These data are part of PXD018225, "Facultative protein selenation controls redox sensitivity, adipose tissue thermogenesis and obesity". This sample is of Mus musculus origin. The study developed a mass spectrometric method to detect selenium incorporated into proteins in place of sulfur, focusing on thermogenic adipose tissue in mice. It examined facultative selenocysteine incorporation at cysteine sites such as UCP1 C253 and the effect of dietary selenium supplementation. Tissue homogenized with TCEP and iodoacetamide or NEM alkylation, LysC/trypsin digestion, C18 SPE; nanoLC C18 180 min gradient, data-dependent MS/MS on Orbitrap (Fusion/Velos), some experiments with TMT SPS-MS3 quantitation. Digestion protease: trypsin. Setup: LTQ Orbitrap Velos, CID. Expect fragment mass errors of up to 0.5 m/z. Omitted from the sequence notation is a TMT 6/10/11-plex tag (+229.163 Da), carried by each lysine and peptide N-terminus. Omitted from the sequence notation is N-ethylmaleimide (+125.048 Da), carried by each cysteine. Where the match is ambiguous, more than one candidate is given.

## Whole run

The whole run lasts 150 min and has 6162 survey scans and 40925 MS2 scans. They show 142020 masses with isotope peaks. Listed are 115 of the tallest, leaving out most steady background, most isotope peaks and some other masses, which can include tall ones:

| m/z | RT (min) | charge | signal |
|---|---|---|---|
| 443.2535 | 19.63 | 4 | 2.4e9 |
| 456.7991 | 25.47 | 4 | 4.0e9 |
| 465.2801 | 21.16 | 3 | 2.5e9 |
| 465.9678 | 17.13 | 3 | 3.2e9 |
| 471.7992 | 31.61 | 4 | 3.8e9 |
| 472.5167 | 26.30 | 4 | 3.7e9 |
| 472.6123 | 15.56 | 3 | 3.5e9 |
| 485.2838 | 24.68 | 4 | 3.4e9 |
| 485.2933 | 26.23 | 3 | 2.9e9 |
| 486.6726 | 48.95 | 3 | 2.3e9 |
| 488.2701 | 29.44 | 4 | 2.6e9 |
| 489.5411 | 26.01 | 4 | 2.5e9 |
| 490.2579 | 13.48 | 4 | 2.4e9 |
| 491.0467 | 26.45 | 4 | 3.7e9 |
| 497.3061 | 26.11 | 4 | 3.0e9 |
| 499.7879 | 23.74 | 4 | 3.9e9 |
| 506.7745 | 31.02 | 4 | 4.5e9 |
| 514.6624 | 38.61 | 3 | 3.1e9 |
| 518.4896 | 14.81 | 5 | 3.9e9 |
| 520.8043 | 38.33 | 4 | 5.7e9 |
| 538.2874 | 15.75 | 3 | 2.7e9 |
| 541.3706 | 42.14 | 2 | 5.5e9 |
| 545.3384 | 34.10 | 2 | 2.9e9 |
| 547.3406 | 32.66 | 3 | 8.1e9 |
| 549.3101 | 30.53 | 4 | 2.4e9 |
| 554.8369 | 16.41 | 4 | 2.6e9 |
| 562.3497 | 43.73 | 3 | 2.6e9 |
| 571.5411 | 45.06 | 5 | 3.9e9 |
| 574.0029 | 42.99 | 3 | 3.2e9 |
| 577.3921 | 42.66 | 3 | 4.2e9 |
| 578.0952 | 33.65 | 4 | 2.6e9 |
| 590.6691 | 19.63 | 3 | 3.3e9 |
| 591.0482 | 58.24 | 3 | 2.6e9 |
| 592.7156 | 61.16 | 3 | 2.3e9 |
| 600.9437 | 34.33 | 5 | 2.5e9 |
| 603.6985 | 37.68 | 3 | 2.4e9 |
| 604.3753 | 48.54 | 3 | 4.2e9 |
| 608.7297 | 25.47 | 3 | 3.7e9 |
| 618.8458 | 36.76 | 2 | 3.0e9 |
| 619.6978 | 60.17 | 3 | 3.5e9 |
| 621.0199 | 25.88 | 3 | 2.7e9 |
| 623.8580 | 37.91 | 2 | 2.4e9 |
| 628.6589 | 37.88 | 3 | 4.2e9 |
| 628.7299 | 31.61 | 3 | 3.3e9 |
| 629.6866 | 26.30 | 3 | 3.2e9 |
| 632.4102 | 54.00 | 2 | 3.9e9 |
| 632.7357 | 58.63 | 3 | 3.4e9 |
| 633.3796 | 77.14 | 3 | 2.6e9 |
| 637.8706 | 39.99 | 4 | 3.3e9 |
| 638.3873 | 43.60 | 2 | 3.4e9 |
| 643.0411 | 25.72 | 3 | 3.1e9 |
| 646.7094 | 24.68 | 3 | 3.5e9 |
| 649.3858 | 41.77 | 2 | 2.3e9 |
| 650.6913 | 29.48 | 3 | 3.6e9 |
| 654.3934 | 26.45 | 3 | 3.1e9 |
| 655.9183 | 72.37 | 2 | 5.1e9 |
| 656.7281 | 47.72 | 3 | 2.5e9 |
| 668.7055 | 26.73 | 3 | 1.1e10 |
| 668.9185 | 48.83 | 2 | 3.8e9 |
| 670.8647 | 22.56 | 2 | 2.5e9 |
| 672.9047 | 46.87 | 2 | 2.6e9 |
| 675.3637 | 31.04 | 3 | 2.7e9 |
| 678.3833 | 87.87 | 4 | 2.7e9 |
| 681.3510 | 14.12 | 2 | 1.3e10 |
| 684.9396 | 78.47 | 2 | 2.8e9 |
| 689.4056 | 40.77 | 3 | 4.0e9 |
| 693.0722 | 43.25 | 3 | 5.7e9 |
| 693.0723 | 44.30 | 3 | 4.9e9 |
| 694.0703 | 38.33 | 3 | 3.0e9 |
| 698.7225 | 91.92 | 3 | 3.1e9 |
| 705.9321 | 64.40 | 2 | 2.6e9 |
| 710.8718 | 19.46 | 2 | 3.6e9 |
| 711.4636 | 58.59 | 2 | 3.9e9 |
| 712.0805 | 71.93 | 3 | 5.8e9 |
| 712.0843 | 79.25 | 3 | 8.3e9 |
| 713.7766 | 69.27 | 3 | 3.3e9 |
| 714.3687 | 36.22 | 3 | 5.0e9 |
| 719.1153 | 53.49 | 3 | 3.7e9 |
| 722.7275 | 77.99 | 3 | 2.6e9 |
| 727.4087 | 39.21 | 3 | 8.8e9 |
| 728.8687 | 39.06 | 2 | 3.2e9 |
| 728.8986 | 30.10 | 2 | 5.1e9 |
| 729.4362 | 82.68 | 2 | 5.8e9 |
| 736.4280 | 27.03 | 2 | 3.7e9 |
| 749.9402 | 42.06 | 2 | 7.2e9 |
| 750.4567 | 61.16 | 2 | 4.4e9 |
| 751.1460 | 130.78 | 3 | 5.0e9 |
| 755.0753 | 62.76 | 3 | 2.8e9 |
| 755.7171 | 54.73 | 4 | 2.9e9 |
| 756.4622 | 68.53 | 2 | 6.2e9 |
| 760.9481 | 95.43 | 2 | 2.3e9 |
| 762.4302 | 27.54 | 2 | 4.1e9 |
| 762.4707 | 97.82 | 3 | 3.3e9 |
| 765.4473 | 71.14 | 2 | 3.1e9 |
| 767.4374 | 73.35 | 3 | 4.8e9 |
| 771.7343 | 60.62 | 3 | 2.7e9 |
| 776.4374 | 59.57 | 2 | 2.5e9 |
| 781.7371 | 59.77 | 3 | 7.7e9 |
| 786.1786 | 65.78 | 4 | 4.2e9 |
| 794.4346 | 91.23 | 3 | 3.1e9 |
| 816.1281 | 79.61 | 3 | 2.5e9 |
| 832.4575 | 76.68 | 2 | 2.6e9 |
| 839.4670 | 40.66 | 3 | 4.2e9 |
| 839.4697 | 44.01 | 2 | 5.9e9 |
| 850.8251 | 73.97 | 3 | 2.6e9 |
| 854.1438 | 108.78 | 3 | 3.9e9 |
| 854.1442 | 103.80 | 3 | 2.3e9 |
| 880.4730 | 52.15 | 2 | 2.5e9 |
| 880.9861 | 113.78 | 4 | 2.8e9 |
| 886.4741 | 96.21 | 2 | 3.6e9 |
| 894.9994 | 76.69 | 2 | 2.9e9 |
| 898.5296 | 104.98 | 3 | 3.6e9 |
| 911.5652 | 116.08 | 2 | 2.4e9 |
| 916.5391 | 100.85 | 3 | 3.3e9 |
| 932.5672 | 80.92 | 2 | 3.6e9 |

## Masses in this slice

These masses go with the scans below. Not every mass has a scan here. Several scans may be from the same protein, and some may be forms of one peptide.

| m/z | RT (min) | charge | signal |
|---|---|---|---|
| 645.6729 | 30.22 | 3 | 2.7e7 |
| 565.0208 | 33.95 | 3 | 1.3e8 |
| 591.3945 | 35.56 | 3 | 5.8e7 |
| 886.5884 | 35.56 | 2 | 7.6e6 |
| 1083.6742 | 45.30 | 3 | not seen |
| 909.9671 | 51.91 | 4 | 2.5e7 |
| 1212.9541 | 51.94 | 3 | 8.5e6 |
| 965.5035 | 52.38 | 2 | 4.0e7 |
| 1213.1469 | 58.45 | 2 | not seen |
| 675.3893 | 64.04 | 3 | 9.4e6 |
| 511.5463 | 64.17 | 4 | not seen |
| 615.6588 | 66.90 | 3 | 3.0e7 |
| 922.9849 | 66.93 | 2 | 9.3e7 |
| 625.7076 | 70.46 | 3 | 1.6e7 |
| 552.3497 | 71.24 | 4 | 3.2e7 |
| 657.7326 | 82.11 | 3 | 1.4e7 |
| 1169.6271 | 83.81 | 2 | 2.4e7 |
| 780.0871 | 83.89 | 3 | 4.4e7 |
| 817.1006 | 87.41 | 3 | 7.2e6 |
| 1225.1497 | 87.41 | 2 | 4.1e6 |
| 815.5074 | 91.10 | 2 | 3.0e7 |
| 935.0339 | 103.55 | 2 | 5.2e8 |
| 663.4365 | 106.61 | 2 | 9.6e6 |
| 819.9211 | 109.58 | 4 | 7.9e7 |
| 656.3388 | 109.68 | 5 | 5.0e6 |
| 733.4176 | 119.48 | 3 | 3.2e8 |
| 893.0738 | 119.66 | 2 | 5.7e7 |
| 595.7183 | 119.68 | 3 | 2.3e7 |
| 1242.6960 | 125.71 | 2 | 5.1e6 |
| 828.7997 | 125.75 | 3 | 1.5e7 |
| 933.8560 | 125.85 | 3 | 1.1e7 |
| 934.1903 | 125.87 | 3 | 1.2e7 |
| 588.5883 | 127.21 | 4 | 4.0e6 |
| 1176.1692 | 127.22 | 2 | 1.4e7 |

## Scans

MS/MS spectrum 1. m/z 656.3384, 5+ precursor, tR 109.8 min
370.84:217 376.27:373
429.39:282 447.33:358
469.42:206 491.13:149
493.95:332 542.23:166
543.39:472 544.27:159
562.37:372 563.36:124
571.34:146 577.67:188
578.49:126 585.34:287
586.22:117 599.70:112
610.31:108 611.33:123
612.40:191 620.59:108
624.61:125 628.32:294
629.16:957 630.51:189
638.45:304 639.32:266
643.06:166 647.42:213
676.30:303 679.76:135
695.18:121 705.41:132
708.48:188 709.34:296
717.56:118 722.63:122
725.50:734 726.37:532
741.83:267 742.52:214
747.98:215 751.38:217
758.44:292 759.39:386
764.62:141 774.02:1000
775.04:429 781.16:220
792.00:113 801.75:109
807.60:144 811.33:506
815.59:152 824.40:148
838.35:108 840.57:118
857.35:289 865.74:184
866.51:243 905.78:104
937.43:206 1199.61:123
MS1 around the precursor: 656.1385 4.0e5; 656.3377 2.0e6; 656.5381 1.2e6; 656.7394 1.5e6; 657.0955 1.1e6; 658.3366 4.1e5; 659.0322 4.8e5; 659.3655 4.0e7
Marked peaks:
ion	m/z
y(1)+	376.27
y(2)-H2O+ or b(6)++	429.39
y(2)+	447.33
y(5)++	469.42
b(7)++	493.95
y(3)+	562.37
y(3)+ isotope	563.36
b(4)-H2O+	612.40
b(4)+	630.51
y(4)+	709.34
y(10)++	725.50
b(12)++	751.38
b(5)+	758.44
y(11)++	774.02
b(13)++ or y(12)-H2O++	815.59
y(12)++	824.40
y(5)+	937.43
b(9)+	1199.61
Ranked matches:
1) IDATQVEVNPFGETPEGQVVCFDAK via the M+1 peak - 95%

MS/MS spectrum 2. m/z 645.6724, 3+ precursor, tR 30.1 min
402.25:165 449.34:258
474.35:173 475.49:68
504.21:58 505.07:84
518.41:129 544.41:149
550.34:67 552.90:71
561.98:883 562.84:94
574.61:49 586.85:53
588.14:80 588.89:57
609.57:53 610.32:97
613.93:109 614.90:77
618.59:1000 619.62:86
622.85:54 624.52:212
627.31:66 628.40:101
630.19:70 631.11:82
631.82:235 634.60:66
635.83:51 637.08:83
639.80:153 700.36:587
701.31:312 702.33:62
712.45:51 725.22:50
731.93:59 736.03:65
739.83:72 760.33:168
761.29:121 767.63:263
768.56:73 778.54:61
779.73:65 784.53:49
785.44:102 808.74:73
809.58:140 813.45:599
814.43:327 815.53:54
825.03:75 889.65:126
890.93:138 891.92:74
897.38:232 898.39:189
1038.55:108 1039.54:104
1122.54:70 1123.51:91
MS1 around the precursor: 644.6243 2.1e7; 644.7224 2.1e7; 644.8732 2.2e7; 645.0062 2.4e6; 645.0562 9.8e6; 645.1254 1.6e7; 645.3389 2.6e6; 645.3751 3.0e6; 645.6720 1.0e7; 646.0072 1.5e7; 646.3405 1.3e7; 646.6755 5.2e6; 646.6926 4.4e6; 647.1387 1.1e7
Marked peaks:
ion	m/z
y(3)+	402.25
y(7)++	449.34
b(2)+	474.35
b(2)+ isotope	475.49
y(9)++	561.98
y(10)++	618.59
y(5)-H2O+	627.31
prec-H2O+++	639.80
b(4)+	700.36
b(4)+ isotope	701.31
y(6)+	760.33
b(11)++	767.63
a(5)+	785.44
b(5)+	813.45
b(5)+ isotope	814.43
y(7)+	897.38
b(7)+	1038.55
y(9)+	1122.54
Ranked matches:
1) LMPELPQHDQDNLR - 75%
2) other - 25%

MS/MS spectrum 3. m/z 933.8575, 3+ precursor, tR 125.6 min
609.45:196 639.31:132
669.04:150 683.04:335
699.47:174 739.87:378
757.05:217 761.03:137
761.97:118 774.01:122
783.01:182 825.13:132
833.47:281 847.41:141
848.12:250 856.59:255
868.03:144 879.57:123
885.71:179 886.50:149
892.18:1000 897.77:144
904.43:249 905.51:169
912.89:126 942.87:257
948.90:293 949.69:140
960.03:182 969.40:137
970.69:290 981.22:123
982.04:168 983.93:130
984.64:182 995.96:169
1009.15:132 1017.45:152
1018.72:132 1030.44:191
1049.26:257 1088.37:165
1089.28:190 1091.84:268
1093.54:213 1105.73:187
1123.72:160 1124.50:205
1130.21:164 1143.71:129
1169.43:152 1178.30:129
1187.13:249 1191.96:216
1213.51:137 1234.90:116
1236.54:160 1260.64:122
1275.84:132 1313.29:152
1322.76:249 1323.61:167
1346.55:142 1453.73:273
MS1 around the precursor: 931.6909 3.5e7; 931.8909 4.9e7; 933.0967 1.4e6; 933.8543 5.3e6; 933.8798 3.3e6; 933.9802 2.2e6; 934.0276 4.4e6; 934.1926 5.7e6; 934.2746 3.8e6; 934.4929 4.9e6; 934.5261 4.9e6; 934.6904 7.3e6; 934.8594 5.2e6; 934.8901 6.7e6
Marked peaks:
ion	m/z
b(7)++ or y(11)-H2O++	609.45
b(8)++	683.04
b(9)++	739.87
b(10)++ or y(14)-H2O++	783.01
y(7)+	833.47
b(11)++	856.59
y(16)++ or b(12)++	892.18
y(8)+	904.43
y(8)+ isotope	905.51
b(13)++	948.90
y(9)+	1017.45
b(16)++	1091.84
b(18)++	1213.51
y(20)++	1236.54
b(20)++	1313.29
y(12)+	1322.76
y(12)+ isotope	1323.61
Ranked matches:
1) VSKPFEAFLSFALANTQDTVR - 99%

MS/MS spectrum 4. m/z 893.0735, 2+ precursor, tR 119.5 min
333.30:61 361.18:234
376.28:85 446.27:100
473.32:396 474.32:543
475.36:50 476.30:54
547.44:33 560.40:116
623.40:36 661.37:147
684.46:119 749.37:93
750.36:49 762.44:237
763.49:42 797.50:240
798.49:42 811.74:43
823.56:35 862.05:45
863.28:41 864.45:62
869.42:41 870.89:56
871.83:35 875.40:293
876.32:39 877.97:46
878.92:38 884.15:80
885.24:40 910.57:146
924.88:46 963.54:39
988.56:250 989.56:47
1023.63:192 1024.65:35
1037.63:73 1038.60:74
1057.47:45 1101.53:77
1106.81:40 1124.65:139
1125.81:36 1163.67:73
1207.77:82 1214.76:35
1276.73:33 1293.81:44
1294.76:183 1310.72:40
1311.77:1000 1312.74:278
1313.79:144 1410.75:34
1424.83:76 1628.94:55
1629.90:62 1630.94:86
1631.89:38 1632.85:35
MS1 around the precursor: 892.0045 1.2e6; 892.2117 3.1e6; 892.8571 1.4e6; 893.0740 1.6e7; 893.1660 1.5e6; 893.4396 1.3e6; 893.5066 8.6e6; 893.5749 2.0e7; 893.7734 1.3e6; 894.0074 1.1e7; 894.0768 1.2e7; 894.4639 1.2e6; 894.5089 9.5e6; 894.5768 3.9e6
Marked peaks:
ion	m/z
a(1)+	333.30
b(1)+	361.18
y(1)+	376.28
a(2)+	446.27
y(2)+	473.32
b(2)+	474.32
b(2)+ isotope	475.36
y(3)+	560.40
y(4)+	661.37
b(4)+	684.46
y(5)+	762.44
y(5)+ isotope	763.49
b(5)+	797.50
b(5)+ isotope	798.49
y(6)+	875.40
y(6)+ isotope	876.32
prec-H2O++	884.15
b(6)+	910.57
y(7)+	988.56
y(7)+ isotope	989.56
b(7)+	1023.63
b(7)+ isotope	1024.65
b(8)-H2O+	1106.81
b(8)+	1124.65
b(8)+ isotope	1125.81
b(9)-H2O+	1207.77
y(9)+	1214.76
y(10)-H2O+	1293.81
b(10)-H2O+ or y(10)-NH3+	1294.76
y(10)+	1311.77
y(11)+	1424.83
Ranked matches:
1) MIPLILLTTSPK - 99%

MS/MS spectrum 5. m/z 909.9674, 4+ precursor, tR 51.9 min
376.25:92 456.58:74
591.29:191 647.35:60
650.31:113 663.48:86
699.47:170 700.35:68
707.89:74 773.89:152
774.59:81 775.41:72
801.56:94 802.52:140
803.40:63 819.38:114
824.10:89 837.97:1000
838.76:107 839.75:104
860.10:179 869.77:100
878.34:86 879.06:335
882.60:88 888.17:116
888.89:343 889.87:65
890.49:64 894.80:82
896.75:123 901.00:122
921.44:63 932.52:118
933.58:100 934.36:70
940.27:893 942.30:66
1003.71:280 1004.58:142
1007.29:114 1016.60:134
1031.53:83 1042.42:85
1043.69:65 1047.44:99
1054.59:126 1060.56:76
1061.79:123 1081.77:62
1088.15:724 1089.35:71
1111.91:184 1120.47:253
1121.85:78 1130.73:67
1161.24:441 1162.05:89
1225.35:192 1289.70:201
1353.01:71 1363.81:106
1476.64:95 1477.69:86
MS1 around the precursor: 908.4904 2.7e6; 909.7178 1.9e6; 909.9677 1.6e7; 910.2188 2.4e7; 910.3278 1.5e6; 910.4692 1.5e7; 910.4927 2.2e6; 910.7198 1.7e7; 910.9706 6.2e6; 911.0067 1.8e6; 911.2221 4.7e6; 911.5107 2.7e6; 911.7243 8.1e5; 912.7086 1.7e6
Marked peaks:
ion	m/z
y(1)+	376.25
y(3)+	591.29
b(10)++	773.89
y(4)+	819.38
b(11)++	837.97
b(4)-H2O+	882.60
y(5)+	932.52
b(14)++	1003.71
y(6)-NH3+	1043.69
b(15)++	1047.44
y(6)+	1060.56
b(16)++	1111.91
b(6)+	1130.73
b(17)++	1161.24
b(18)++	1225.35
b(20)++	1353.01
Ranked matches:
1) KSEPETTGEEQPSFSEVQQQLCNTK - 99%

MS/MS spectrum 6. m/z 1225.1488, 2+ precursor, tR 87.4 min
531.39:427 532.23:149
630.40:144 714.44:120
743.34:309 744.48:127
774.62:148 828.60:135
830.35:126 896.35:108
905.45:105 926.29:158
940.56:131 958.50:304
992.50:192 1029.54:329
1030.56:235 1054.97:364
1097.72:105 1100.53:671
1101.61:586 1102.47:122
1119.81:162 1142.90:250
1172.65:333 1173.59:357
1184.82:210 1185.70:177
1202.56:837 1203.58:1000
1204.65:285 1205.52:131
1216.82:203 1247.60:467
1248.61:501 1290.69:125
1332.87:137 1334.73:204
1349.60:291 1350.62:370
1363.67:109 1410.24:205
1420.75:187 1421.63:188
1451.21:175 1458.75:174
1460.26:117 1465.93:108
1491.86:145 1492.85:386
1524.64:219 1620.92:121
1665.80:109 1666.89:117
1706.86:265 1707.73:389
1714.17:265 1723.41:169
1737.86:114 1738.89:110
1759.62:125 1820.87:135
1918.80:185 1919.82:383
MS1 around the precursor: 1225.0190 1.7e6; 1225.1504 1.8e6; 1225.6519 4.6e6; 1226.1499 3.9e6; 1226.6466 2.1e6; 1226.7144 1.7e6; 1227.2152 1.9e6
Marked peaks:
ion	m/z
b(3)+	531.39
b(3)+ isotope	532.23
b(4)+	630.40
b(5)+	743.34
b(5)+ isotope	744.48
b(6)+	830.35
y(8)+	905.45
b(7)-H2O+	940.56
b(7)+	958.50
y(9)+	992.50
b(8)+	1029.54
b(8)+ isotope	1030.56
b(9)+	1100.53
b(9)+ isotope	1101.61
y(11)+	1202.56
b(10)+	1247.60
y(12)+	1349.60
y(13)+	1420.75
y(13)+ isotope	1421.63
y(14)+	1491.86
y(16)+	1706.86
Ranked matches:
1) EGDVLSQAAFPLSTSENVLSR - 99%

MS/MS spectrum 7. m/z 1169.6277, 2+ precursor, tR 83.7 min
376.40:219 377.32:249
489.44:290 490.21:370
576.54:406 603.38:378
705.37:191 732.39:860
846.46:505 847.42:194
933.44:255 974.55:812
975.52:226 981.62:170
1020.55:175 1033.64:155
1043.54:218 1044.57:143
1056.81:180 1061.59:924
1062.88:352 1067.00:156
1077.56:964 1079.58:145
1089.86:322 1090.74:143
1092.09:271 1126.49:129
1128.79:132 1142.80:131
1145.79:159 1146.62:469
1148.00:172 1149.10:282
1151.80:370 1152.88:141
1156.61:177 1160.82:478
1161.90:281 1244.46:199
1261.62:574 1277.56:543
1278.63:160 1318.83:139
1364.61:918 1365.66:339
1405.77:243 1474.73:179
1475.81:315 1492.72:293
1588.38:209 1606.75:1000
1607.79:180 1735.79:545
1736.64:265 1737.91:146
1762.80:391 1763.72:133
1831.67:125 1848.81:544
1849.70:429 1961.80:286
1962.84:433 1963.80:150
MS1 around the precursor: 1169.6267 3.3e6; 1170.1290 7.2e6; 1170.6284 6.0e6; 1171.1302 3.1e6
Marked peaks:
ion	m/z
y(1)+	376.40
b(1)+	377.32
y(2)+	489.44
b(2)+	490.21
y(3)+	576.54
b(3)+	603.38
y(4)+	705.37
b(4)+	732.39
b(5)+	846.46
b(5)+ isotope	847.42
y(5)+	933.44
b(6)+	974.55
b(6)+ isotope	975.52
y(15)++	981.62
y(6)+	1020.55
a(7)+	1033.64
b(7)-H2O+	1043.54
b(7)+	1061.59
y(7)+	1077.56
b(8)-H2O+	1156.61
prec-H2O++	1160.82
b(9)+	1261.62
y(9)+	1277.56
y(9)+ isotope	1278.63
y(10)+	1364.61
y(10)+ isotope	1365.66
b(11)+	1405.77
y(11)-H2O+	1474.73
y(11)+	1492.72
y(12)+	1606.75
y(12)+ isotope	1607.79
y(13)+	1735.79
y(13)+ isotope	1736.64
b(13)+	1762.80
b(13)+ isotope	1763.72
y(14)+	1848.81
y(14)+ isotope	1849.70
b(15)+	1962.84
b(15)+ isotope	1963.80
Ranked matches:
1) FLLENQSLSGSCESLK - 99%

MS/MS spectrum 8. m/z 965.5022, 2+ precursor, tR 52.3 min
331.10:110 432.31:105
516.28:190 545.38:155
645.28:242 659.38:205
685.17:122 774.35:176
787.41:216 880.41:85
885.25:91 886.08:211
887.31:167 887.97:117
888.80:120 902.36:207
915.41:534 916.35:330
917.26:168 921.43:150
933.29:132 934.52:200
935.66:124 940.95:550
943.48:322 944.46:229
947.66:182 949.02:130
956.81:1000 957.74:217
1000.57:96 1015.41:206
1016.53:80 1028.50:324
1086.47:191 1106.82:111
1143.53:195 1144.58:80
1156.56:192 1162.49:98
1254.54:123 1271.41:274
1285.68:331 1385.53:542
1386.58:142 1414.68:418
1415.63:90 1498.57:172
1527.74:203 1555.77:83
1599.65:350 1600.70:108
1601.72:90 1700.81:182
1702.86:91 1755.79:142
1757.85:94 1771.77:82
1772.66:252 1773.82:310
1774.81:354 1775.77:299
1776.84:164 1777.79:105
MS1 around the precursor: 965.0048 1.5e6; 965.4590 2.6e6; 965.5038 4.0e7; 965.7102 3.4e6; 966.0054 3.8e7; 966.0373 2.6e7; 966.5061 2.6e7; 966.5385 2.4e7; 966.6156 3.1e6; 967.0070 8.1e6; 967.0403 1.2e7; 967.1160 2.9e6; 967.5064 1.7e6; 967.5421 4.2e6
Marked peaks:
ion	m/z
b(1)+	331.10
b(2)+	432.31
y(3)+	516.28
b(3)+	545.38
y(4)+	645.28
b(4)+	659.38
y(5)+	774.35
b(5)+	787.41
y(6)-NH3+	885.25
y(6)+	902.36
b(6)+	915.41
b(6)+ isotope	916.35
prec-H2O++	956.81
y(7)+	1015.41
y(7)+ isotope	1016.53
b(7)+	1028.50
y(8)+	1143.53
y(8)+ isotope	1144.58
b(8)+	1156.56
y(9)-NH3+	1254.54
y(9)+	1271.41
b(9)+	1285.68
y(10)+	1385.53
y(10)+ isotope	1386.58
b(10)+	1414.68
b(10)+ isotope	1415.63
y(11)+	1498.57
b(11)+	1527.74
y(12)+	1599.65
y(12)+ isotope	1600.70
b(12)+	1755.79
Ranked matches:
1) TTLNQQIQEELCR - 99%

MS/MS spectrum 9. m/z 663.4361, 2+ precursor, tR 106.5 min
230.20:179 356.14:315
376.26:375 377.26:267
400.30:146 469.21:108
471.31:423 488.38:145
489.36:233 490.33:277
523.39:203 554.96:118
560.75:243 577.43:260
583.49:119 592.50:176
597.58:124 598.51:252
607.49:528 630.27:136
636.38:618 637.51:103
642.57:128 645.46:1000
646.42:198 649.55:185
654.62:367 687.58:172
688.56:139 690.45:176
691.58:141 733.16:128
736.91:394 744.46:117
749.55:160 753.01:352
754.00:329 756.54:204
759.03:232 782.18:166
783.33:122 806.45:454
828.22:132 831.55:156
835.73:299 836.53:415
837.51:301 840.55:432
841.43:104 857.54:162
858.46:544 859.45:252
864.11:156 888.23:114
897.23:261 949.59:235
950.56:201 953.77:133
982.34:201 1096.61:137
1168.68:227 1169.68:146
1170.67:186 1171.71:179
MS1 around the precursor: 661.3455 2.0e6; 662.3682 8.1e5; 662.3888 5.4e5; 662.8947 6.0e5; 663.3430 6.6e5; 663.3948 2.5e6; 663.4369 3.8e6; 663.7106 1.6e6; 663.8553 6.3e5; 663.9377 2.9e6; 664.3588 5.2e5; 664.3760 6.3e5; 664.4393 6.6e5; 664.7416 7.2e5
Marked peaks:
ion	m/z
y(1)+	376.26
b(1)+	377.26
y(2)-H2O+	471.31
y(2)+	489.36
b(2)+	490.33
b(3)+	577.43
y(3)+	636.38
y(3)+ isotope	637.51
prec-H2O++	654.62
b(4)+	690.45
y(4)+	749.55
y(5)+	836.53
y(6)+	949.59
Ranked matches:
1) FLSLFLK - 50%
2) FLSIFLK - 50%
The I/L forms fit the peaks equally well.

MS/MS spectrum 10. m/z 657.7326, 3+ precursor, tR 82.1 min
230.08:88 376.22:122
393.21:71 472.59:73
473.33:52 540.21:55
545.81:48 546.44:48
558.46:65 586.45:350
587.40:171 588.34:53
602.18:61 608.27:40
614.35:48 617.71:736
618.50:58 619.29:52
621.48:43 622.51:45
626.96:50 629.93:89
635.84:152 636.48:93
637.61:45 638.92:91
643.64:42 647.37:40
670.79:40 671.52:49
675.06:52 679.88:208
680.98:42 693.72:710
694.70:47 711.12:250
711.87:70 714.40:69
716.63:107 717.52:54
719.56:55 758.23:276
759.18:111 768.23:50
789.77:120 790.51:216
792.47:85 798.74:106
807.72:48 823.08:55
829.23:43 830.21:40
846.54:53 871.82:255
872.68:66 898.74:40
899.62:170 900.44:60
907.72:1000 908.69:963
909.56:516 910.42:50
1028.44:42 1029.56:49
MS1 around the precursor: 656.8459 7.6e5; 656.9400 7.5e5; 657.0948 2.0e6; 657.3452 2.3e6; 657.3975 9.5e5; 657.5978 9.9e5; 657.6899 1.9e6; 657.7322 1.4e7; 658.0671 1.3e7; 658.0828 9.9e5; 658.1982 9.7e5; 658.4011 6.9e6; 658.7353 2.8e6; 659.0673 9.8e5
Marked peaks:
ion	m/z
y(1)+	376.22
b(1)+	393.21
b(2)+	540.21
y(3)+	586.45
y(3)+ isotope	587.40
b(6)++	693.72
y(7)++	716.63
b(3)+	768.23
b(8)++	798.74
b(5)+	1028.44
Ranked matches:
1) YFCLFKPLK - 99%

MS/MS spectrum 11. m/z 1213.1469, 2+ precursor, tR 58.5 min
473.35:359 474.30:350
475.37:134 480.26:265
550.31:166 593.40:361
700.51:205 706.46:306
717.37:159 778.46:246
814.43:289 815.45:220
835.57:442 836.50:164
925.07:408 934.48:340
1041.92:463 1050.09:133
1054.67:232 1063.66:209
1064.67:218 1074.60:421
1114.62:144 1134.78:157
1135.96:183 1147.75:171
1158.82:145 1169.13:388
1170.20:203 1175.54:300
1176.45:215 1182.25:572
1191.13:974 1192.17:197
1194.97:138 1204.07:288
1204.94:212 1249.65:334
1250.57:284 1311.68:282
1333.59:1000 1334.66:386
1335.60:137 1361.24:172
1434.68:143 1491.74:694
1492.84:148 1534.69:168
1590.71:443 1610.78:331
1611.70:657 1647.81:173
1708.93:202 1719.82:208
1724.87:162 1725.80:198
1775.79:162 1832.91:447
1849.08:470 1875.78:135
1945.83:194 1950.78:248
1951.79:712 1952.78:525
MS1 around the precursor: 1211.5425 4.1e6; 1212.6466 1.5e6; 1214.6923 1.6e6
Marked peaks:
ion	m/z
y(3)+	550.31
b(4)+	700.51
y(5)+	778.46
b(5)+	814.43
y(17)++	1041.92
y(8)+	1063.66
b(8)+	1175.54
b(8)+ isotope	1176.45
y(10)+	1249.65
y(10)+ isotope	1250.57
a(11)+	1434.68
y(13)+	1610.78
y(14)+	1724.87
y(14)+ isotope	1725.80
b(14)+	1775.79
Ranked matches:
1) LMPENPTYGETAIEVSSK via the M+1 peak - 90%
2) LMPEN[+0.9840]PTYGETAIEVSSK - 10%
Either deamidation, or the instrument picked a heavier isotope.

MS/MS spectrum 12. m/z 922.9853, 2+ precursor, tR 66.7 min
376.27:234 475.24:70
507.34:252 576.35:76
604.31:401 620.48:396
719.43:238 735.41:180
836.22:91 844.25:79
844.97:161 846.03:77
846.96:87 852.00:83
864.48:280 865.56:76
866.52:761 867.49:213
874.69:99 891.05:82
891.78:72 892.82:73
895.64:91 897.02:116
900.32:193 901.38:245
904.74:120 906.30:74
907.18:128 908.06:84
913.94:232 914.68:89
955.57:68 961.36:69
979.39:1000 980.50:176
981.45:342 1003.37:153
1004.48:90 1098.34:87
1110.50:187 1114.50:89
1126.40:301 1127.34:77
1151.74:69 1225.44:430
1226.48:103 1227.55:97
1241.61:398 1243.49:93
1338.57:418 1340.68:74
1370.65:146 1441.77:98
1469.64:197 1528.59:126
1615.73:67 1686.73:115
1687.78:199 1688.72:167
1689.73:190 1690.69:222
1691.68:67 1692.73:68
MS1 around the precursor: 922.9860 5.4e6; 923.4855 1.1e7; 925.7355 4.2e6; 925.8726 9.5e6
Marked peaks:
ion	m/z
y(1)+	376.27
b(3)+	475.24
y(2)+	507.34
a(4)+	576.35
b(4)+	604.31
y(3)+	620.48
y(4)+	719.43
b(5)+	735.41
b(6)+	864.48
b(6)+ isotope	865.56
y(5)+	866.52
y(5)+ isotope	867.49
prec-H2O++	913.94
b(7)-H2O+	961.36
b(7)+	979.39
b(7)+ isotope	980.50
y(6)+	981.45
y(7)+	1110.50
b(8)+	1126.40
b(8)+ isotope	1127.34
b(9)+	1225.44
b(9)+ isotope	1226.48
y(8)+	1241.61
b(10)+	1338.57
y(9)+	1370.65
y(10)+	1441.77
b(11)+	1469.64
y(11)+	1528.59
Ranked matches:
1) SSAEMEDFVLMK - 99%

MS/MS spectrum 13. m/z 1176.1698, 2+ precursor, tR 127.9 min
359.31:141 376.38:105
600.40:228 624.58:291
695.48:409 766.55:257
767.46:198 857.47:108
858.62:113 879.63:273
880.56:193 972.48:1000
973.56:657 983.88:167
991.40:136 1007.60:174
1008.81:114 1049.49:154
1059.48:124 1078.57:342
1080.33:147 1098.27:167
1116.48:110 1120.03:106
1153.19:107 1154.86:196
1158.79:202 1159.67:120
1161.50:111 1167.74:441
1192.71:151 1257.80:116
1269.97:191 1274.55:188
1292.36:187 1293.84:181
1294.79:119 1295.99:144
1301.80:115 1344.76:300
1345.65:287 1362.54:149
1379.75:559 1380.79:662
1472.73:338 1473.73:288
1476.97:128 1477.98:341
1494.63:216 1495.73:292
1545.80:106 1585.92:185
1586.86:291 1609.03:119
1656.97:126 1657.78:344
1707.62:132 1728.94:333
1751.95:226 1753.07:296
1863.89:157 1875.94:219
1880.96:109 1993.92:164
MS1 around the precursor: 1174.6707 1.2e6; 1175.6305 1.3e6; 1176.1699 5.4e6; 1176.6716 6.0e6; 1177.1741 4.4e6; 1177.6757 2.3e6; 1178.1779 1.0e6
Marked peaks:
ion	m/z
b(1)+	359.31
y(1)+	376.38
b(3)+	600.40
y(3)+	624.58
y(4)+	695.48
y(5)+	766.55
b(6)+	857.47
y(6)+	879.63
y(6)+ isotope	880.56
b(7)+	972.48
b(7)+ isotope	973.56
y(7)+	1007.60
b(8)+	1059.48
y(8)+	1078.57
b(11)+	1344.76
b(11)+ isotope	1345.65
y(11)+	1379.75
b(12)+	1472.73
b(12)+ isotope	1473.73
y(12)+	1494.63
b(13)+	1585.92
b(14)+	1656.97
y(15)+	1751.95
y(15)+ isotope	1753.07
Ranked matches:
1) ELQGSLDSTLAQLAAFTK - 99%

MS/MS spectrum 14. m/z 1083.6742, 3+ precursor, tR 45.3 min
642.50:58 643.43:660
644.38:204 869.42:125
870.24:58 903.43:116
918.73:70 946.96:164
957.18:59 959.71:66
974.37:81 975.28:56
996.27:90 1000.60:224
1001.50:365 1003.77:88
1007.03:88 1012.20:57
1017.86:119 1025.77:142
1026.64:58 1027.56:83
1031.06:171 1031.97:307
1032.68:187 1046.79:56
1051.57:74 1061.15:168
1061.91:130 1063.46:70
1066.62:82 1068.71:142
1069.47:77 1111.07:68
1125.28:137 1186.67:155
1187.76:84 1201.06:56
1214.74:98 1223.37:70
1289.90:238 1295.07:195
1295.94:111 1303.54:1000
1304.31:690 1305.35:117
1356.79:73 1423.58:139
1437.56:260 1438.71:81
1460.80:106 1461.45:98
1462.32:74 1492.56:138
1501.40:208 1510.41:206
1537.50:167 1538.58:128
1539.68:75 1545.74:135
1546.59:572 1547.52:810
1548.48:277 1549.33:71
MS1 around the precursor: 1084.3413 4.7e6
Marked peaks: none made
Ranked matches: no reliable match

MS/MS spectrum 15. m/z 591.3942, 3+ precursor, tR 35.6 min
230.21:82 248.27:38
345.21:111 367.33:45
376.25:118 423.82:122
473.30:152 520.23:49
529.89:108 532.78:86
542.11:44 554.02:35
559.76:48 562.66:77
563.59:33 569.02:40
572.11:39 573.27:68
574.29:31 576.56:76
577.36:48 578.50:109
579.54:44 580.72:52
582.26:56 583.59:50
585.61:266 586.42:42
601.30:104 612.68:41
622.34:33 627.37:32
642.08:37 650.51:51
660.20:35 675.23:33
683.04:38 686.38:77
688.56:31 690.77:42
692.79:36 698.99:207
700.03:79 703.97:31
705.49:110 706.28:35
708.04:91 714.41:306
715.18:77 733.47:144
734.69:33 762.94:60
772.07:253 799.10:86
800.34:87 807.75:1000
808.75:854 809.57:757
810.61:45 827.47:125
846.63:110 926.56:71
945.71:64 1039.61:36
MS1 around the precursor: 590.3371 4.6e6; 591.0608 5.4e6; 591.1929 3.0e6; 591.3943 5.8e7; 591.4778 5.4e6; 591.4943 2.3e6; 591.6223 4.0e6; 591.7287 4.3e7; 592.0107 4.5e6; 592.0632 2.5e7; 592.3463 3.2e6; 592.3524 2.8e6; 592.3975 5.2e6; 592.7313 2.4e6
Marked peaks:
ion	m/z
b(1)+	345.21
y(1)+	376.25
y(3)++	423.82
b(2)+ or y(4)++	473.30
y(5)++	529.89
a(3)+	573.27
prec-H2O+++	585.61
b(3)+	601.30
y(7)++	650.51
b(8)++	698.99
b(4)+ or y(8)++	714.41
y(2)+	733.47
b(5)+	827.47
y(3)+	846.63
b(6)+	926.56
y(4)+	945.71
b(7)+	1039.61
Ranked matches:
1) DQQLLVLKK - 99%

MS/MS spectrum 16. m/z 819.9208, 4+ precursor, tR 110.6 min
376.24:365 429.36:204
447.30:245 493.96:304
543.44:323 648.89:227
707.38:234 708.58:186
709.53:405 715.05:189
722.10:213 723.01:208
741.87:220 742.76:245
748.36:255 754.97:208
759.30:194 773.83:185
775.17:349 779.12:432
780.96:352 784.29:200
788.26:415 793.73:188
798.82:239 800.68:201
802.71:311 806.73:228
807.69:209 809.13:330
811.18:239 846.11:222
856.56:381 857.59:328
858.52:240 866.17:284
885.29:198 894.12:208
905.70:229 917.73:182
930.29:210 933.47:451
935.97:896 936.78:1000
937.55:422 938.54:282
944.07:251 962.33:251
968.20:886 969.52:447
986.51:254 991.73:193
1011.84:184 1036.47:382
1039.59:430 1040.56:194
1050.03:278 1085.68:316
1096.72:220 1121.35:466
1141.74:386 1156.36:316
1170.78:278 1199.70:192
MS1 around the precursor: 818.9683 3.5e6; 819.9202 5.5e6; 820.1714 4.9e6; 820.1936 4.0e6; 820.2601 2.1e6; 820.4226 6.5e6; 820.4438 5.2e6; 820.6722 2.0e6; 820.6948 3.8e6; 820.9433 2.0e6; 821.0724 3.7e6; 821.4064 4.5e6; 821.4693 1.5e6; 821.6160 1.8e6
Marked peaks:
ion	m/z
y(1)+	376.24
y(2)-H2O+ or b(6)++	429.36
y(2)+	447.30
y(4)+	709.53
b(14)++	866.17
b(15)-H2O++	905.70
y(14)++	917.73
y(5)+	937.55
y(5)+ isotope	938.54
b(7)+	986.51
y(6)+	1036.47
y(16)++	1039.59
b(8)+	1085.68
y(17)++	1096.72
b(19)++	1121.35
b(20)++	1170.78
b(9)+	1199.70
Ranked matches:
1) IDATQVEVNPFGETPEGQVVCFDAK - 90%

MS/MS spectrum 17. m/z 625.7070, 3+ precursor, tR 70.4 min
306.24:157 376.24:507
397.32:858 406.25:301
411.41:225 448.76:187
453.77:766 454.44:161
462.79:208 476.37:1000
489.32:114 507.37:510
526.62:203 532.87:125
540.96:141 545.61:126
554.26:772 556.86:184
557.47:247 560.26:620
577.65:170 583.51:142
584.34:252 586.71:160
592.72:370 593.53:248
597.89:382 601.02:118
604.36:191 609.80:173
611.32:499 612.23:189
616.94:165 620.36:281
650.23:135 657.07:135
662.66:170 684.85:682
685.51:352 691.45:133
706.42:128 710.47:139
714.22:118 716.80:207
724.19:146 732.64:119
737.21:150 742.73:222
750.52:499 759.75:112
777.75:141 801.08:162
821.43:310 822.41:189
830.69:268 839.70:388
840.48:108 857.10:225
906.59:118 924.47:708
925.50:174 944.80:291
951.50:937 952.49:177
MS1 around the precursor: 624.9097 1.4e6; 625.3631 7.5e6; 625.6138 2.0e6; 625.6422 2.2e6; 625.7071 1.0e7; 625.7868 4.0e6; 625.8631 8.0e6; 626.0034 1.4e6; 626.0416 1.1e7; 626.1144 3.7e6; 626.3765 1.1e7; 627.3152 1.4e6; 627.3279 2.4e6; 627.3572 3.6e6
Marked peaks:
ion	m/z
y(1)+	376.24
b(5)++	406.25
b(6)-H2O++	453.77
b(6)++	462.79
y(6)++	476.37
y(2)-H2O+	489.32
y(2)+	507.37
y(7)++	532.87
y(8)++	583.51
b(8)++	592.72
y(3)+	620.36
b(10)++	684.85
y(4)+	691.45
b(4)+	710.47
b(11)++	750.52
b(6)+	924.47
b(6)+ isotope	925.50
y(6)+	951.50
y(6)+ isotope	952.49
Ranked matches:
1) MHVITIPYALMK - 99%

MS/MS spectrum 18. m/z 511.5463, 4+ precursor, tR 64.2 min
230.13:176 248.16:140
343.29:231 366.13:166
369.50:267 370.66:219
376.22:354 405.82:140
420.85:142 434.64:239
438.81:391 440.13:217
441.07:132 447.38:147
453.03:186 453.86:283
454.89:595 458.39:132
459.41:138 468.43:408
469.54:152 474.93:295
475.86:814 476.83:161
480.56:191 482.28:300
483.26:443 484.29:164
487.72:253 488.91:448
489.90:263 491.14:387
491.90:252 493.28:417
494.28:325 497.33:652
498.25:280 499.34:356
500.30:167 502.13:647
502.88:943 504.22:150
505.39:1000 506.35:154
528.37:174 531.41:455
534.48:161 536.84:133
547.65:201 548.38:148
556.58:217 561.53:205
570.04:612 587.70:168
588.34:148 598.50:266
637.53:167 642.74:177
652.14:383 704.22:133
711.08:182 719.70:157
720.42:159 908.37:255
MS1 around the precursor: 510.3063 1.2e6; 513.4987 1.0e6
Marked peaks:
ion	m/z
b(1)+	343.29
y(1)+	376.22
y(6)++	474.93
b(7)++	491.14
y(2)+	505.39
y(2)+ isotope	506.35
b(3)+	528.37
y(7)++	531.41
b(9)++	598.50
y(9)++	652.14
Ranked matches:
1) IANPDQLLTQDVEK via the M+1 peak - 99%

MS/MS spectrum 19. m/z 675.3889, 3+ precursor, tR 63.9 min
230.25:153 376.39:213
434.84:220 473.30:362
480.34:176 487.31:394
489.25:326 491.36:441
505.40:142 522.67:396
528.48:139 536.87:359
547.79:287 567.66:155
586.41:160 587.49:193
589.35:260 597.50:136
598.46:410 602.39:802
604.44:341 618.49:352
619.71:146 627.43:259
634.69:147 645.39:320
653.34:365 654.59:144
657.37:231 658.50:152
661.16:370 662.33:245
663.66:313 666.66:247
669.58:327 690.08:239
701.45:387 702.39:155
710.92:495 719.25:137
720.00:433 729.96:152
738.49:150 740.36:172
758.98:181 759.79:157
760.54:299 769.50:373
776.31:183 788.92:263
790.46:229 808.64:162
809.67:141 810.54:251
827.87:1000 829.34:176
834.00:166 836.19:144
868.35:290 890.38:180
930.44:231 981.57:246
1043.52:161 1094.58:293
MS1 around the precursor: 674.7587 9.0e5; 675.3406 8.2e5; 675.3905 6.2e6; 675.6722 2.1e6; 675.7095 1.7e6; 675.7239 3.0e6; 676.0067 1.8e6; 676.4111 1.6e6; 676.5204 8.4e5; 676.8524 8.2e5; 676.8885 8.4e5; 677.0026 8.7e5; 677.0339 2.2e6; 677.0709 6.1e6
Marked peaks: none made
Ranked matches: no confident match

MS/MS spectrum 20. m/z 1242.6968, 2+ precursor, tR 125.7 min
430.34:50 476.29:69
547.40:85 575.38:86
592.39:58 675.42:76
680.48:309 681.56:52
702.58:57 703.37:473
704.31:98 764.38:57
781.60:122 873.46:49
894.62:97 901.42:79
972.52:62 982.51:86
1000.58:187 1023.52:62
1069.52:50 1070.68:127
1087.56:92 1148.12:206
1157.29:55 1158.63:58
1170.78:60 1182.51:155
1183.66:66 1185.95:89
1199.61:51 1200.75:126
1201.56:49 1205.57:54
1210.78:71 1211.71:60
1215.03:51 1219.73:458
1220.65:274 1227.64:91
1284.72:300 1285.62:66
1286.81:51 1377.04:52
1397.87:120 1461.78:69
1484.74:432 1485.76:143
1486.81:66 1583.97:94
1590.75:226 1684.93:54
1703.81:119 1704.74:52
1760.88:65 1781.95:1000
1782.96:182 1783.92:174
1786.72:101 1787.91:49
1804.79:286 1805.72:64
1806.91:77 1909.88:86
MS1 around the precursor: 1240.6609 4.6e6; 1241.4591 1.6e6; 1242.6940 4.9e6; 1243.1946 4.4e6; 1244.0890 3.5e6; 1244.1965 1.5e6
Marked peaks:
ion	m/z
b(2)+	476.29
a(3)+	547.40
b(3)+	575.38
a(4)+	675.42
y(6)+	680.48
y(6)+ isotope	681.56
b(4)+	703.37
b(4)+ isotope	704.31
y(7)-NH3+	764.38
y(7)+	781.60
a(6)+	873.46
y(8)+	894.62
b(6)+	901.42
a(7)+	972.52
b(7)-H2O+	982.51
b(7)+	1000.58
y(9)+	1023.52
b(8)-H2O+	1069.52
b(8)-NH3+	1070.68
b(8)+	1087.56
y(10)+	1170.78
b(9)-H2O+	1182.51
b(9)+	1200.75
b(9)+ isotope	1201.56
y(11)-NH3+	1210.78
y(11)-NH3+ isotope	1211.71
y(11)+	1227.64
y(12)+	1284.72
y(12)+ isotope	1285.62
y(13)+	1397.87
b(12)+	1461.78
y(14)+	1484.74
y(14)+ isotope	1485.76
y(15)+	1583.97
b(13)+	1590.75
y(16)+	1684.93
b(14)+	1703.81
b(14)+ isotope	1704.74
y(17)+	1781.95
y(17)+ isotope	1782.96
b(15)+	1804.79
b(15)+ isotope	1805.72
y(18)+	1909.88
Ranked matches:
1) MS[+27.9949]VQPTVSLGGFEITPPVVLR - 90%

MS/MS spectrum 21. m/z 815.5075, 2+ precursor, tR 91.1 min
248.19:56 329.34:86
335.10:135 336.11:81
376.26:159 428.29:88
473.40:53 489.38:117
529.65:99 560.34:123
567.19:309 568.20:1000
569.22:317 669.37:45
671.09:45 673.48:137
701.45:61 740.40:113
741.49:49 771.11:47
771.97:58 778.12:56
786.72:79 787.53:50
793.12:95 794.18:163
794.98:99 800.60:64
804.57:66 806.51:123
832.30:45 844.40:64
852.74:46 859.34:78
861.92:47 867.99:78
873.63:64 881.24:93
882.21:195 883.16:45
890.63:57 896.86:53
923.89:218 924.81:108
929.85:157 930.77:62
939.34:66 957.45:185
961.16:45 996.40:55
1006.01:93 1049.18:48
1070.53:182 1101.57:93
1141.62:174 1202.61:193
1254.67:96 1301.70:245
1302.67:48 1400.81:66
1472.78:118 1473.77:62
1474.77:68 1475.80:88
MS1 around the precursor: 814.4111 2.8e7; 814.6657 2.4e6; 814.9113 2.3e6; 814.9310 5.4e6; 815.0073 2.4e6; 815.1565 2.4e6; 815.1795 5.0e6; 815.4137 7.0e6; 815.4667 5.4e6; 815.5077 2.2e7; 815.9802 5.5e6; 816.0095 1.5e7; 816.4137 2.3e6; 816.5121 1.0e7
Marked peaks:
ion	m/z
b(1)+	329.34
y(1)+	376.26
b(2)+	428.29
y(2)+	489.38
y(3)+	560.34
y(4)+	673.48
prec-H2O++	806.51
b(5)+	844.40
y(6)+	873.63
b(6)-H2O+	939.34
b(6)+	957.45
b(7)+	1070.53
y(7)+	1101.57
b(8)+	1141.62
y(8)+	1202.61
b(9)+	1254.67
y(9)+	1301.70
y(9)+ isotope	1302.67
Ranked matches:
1) VVTCSLLALK - 99%

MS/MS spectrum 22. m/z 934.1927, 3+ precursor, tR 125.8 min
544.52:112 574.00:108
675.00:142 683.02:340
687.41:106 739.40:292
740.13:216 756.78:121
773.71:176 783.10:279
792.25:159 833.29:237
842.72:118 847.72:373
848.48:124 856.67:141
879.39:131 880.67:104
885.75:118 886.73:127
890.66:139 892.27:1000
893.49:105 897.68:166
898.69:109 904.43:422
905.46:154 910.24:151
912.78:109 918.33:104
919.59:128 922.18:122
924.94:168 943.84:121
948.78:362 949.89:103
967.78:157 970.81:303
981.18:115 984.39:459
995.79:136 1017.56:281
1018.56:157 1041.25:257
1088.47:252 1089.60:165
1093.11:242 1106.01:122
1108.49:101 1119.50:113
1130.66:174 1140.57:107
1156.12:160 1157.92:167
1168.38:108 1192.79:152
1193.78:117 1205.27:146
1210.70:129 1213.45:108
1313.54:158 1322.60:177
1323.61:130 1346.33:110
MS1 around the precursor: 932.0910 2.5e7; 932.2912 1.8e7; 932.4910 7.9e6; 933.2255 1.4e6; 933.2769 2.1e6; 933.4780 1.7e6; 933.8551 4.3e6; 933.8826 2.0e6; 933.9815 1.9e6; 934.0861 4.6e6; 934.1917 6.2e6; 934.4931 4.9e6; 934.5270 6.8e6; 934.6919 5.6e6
Marked peaks:
ion	m/z
b(6)++	574.00
b(8)++	683.02
b(9)++	739.40
b(10)++ or y(14)-H2O++	783.10
y(7)+	833.29
b(11)-H2O++	847.72
b(11)++	856.67
b(12)++ or y(16)++	892.27
y(8)+	904.43
y(8)+ isotope	905.46
b(13)++	948.78
b(14)++	984.39
b(5)+ or y(9)+	1017.56
b(15)++	1041.25
y(10)+	1088.47
y(10)+ isotope	1089.60
b(17)++	1156.12
y(19)++	1192.79
y(12)+	1322.60
y(12)+ isotope	1323.61
Ranked matches:
1) VSKPFEAFLSFALANTQDTVR via the M+1 peak - 99%

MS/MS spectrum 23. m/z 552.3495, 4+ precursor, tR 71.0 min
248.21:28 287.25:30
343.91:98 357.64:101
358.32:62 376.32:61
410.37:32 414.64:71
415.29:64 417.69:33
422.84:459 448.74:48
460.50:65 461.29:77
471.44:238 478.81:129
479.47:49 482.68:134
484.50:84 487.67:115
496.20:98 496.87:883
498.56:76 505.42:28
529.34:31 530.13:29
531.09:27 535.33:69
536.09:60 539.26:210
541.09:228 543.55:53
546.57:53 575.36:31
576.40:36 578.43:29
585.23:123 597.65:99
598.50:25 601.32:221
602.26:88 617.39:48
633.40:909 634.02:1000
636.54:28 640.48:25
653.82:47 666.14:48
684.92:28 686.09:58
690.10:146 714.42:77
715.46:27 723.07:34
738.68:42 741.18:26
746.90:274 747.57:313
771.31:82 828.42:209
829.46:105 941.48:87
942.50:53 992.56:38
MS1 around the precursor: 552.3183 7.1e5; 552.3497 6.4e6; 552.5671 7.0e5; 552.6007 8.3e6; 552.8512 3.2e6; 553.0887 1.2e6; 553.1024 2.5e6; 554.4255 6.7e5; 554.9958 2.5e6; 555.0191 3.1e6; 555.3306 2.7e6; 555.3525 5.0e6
Marked peaks:
ion	m/z
y(1)+	376.32
y(6)++ or y(2)-H2O+	471.44
y(8)++	601.32
b(9)++	633.40
y(10)++	714.42
y(11)++	771.31
y(12)++	828.42
y(6)+	941.48
y(6)+ isotope	942.50
Ranked matches:
1) LAHDILLFLNPQLLK - 45%
2) other - 55%

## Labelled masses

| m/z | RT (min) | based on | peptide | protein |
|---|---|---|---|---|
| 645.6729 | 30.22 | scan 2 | LMPELPQHDQDNLR (uncertain) | Ltn1, if the peptide is right |
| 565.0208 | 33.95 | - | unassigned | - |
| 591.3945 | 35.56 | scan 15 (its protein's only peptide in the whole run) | DQQLLVLKK | Lpgat1 (rests on one peptide) |
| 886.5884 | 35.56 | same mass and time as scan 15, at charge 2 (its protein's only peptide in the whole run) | DQQLLVLKK | Lpgat1 (rests on one peptide) |
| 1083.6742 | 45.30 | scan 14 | unassigned | - |
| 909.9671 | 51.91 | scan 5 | KSEPETTGEEQPSFSEVQQQLCNTK | Golgb1 |
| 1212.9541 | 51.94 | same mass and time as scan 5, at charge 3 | KSEPETTGEEQPSFSEVQQQLCNTK | Golgb1 |
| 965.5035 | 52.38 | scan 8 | TTLNQQIQEELCR | Golgb1 |
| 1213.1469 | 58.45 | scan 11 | LMPENPTYGETAIEVSSK via the M+1 peak | Ltn1 |
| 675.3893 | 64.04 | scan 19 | unassigned | - |
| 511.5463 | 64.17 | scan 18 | IANPDQLLTQDVEK via the M+1 peak | Abcd3 |
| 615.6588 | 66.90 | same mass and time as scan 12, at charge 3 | SSAEMEDFVLMK | Golgb1 |
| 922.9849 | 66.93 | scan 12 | SSAEMEDFVLMK | Golgb1 |
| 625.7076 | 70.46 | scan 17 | MHVITIPYALMK | Dip2a |
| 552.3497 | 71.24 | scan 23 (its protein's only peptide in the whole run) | LAHDILLFLNPQLLK (only a guess) | Abcc2, if the peptide is right (rests on one peptide) |
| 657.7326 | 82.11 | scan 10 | YFCLFKPLK | Dnajc16 |
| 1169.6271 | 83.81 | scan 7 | FLLENQSLSGSCESLK | Golgb1 |
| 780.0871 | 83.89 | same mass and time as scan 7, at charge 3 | FLLENQSLSGSCESLK | Golgb1 |
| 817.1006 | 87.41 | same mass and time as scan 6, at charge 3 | EGDVLSQAAFPLSTSENVLSR | Golgb1 |
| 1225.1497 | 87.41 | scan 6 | EGDVLSQAAFPLSTSENVLSR | Golgb1 |
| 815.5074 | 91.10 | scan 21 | VVTCSLLALK | Ltn1 |
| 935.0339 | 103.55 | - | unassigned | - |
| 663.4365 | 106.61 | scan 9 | FLSLFLK (I or L uncertain) | Ltn1 (or a close relative) |
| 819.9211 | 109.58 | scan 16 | IDATQVEVNPFGETPEGQVVCFDAK | Suclg2 |
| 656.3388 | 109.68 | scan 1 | IDATQVEVNPFGETPEGQVVCFDAK via the M+1 peak | Suclg2 |
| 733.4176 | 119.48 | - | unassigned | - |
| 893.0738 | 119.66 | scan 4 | MIPLILLTTSPK | Mtnd4 |
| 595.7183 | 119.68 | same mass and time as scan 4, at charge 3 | MIPLILLTTSPK | Mtnd4 |
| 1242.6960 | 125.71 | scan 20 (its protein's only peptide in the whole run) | MS[+27.9949]VQPTVSLGGFEITPPVVLR | Npm1 (rests on one peptide) |
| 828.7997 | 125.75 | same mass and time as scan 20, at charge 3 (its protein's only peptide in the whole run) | MS[+27.9949]VQPTVSLGGFEITPPVVLR | Npm1 (rests on one peptide) |
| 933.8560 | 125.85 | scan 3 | VSKPFEAFLSFALANTQDTVR | Dnajc16 |
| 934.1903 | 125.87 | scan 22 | VSKPFEAFLSFALANTQDTVR via the M+1 peak | Dnajc16 |
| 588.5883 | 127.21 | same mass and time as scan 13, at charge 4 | ELQGSLDSTLAQLAAFTK | Golgb1 |
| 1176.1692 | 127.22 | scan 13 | ELQGSLDSTLAQLAAFTK | Golgb1 |

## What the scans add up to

- Scans 3, 10 and 22: 2 peptides of DnaJ homolog subfamily C member 16 (Dnajc16, Q80TN4). These scans cover residues 396-416 and 705-713 of its 772 residues.
- Scans 5, 6, 7, 8, 12 and 13: 6 peptides of Golgb1 protein (Golgb1, B2RWW2). These scans cover residues 181-192, 1547-1562, 1883-1895, 2163-2180, 2761-2781 and 3102-3126 of its 3238 residues.
- Scans 9, 11 and 21: 3 peptides of E3 ubiquitin-protein ligase listerin (Ltn1, Q6A009). These scans cover residues 224-233, 1226-1232 and 1520-1537 of its 1767 residues. 1 of the peptides could also come from a close relative. Scan 2 may belong here too.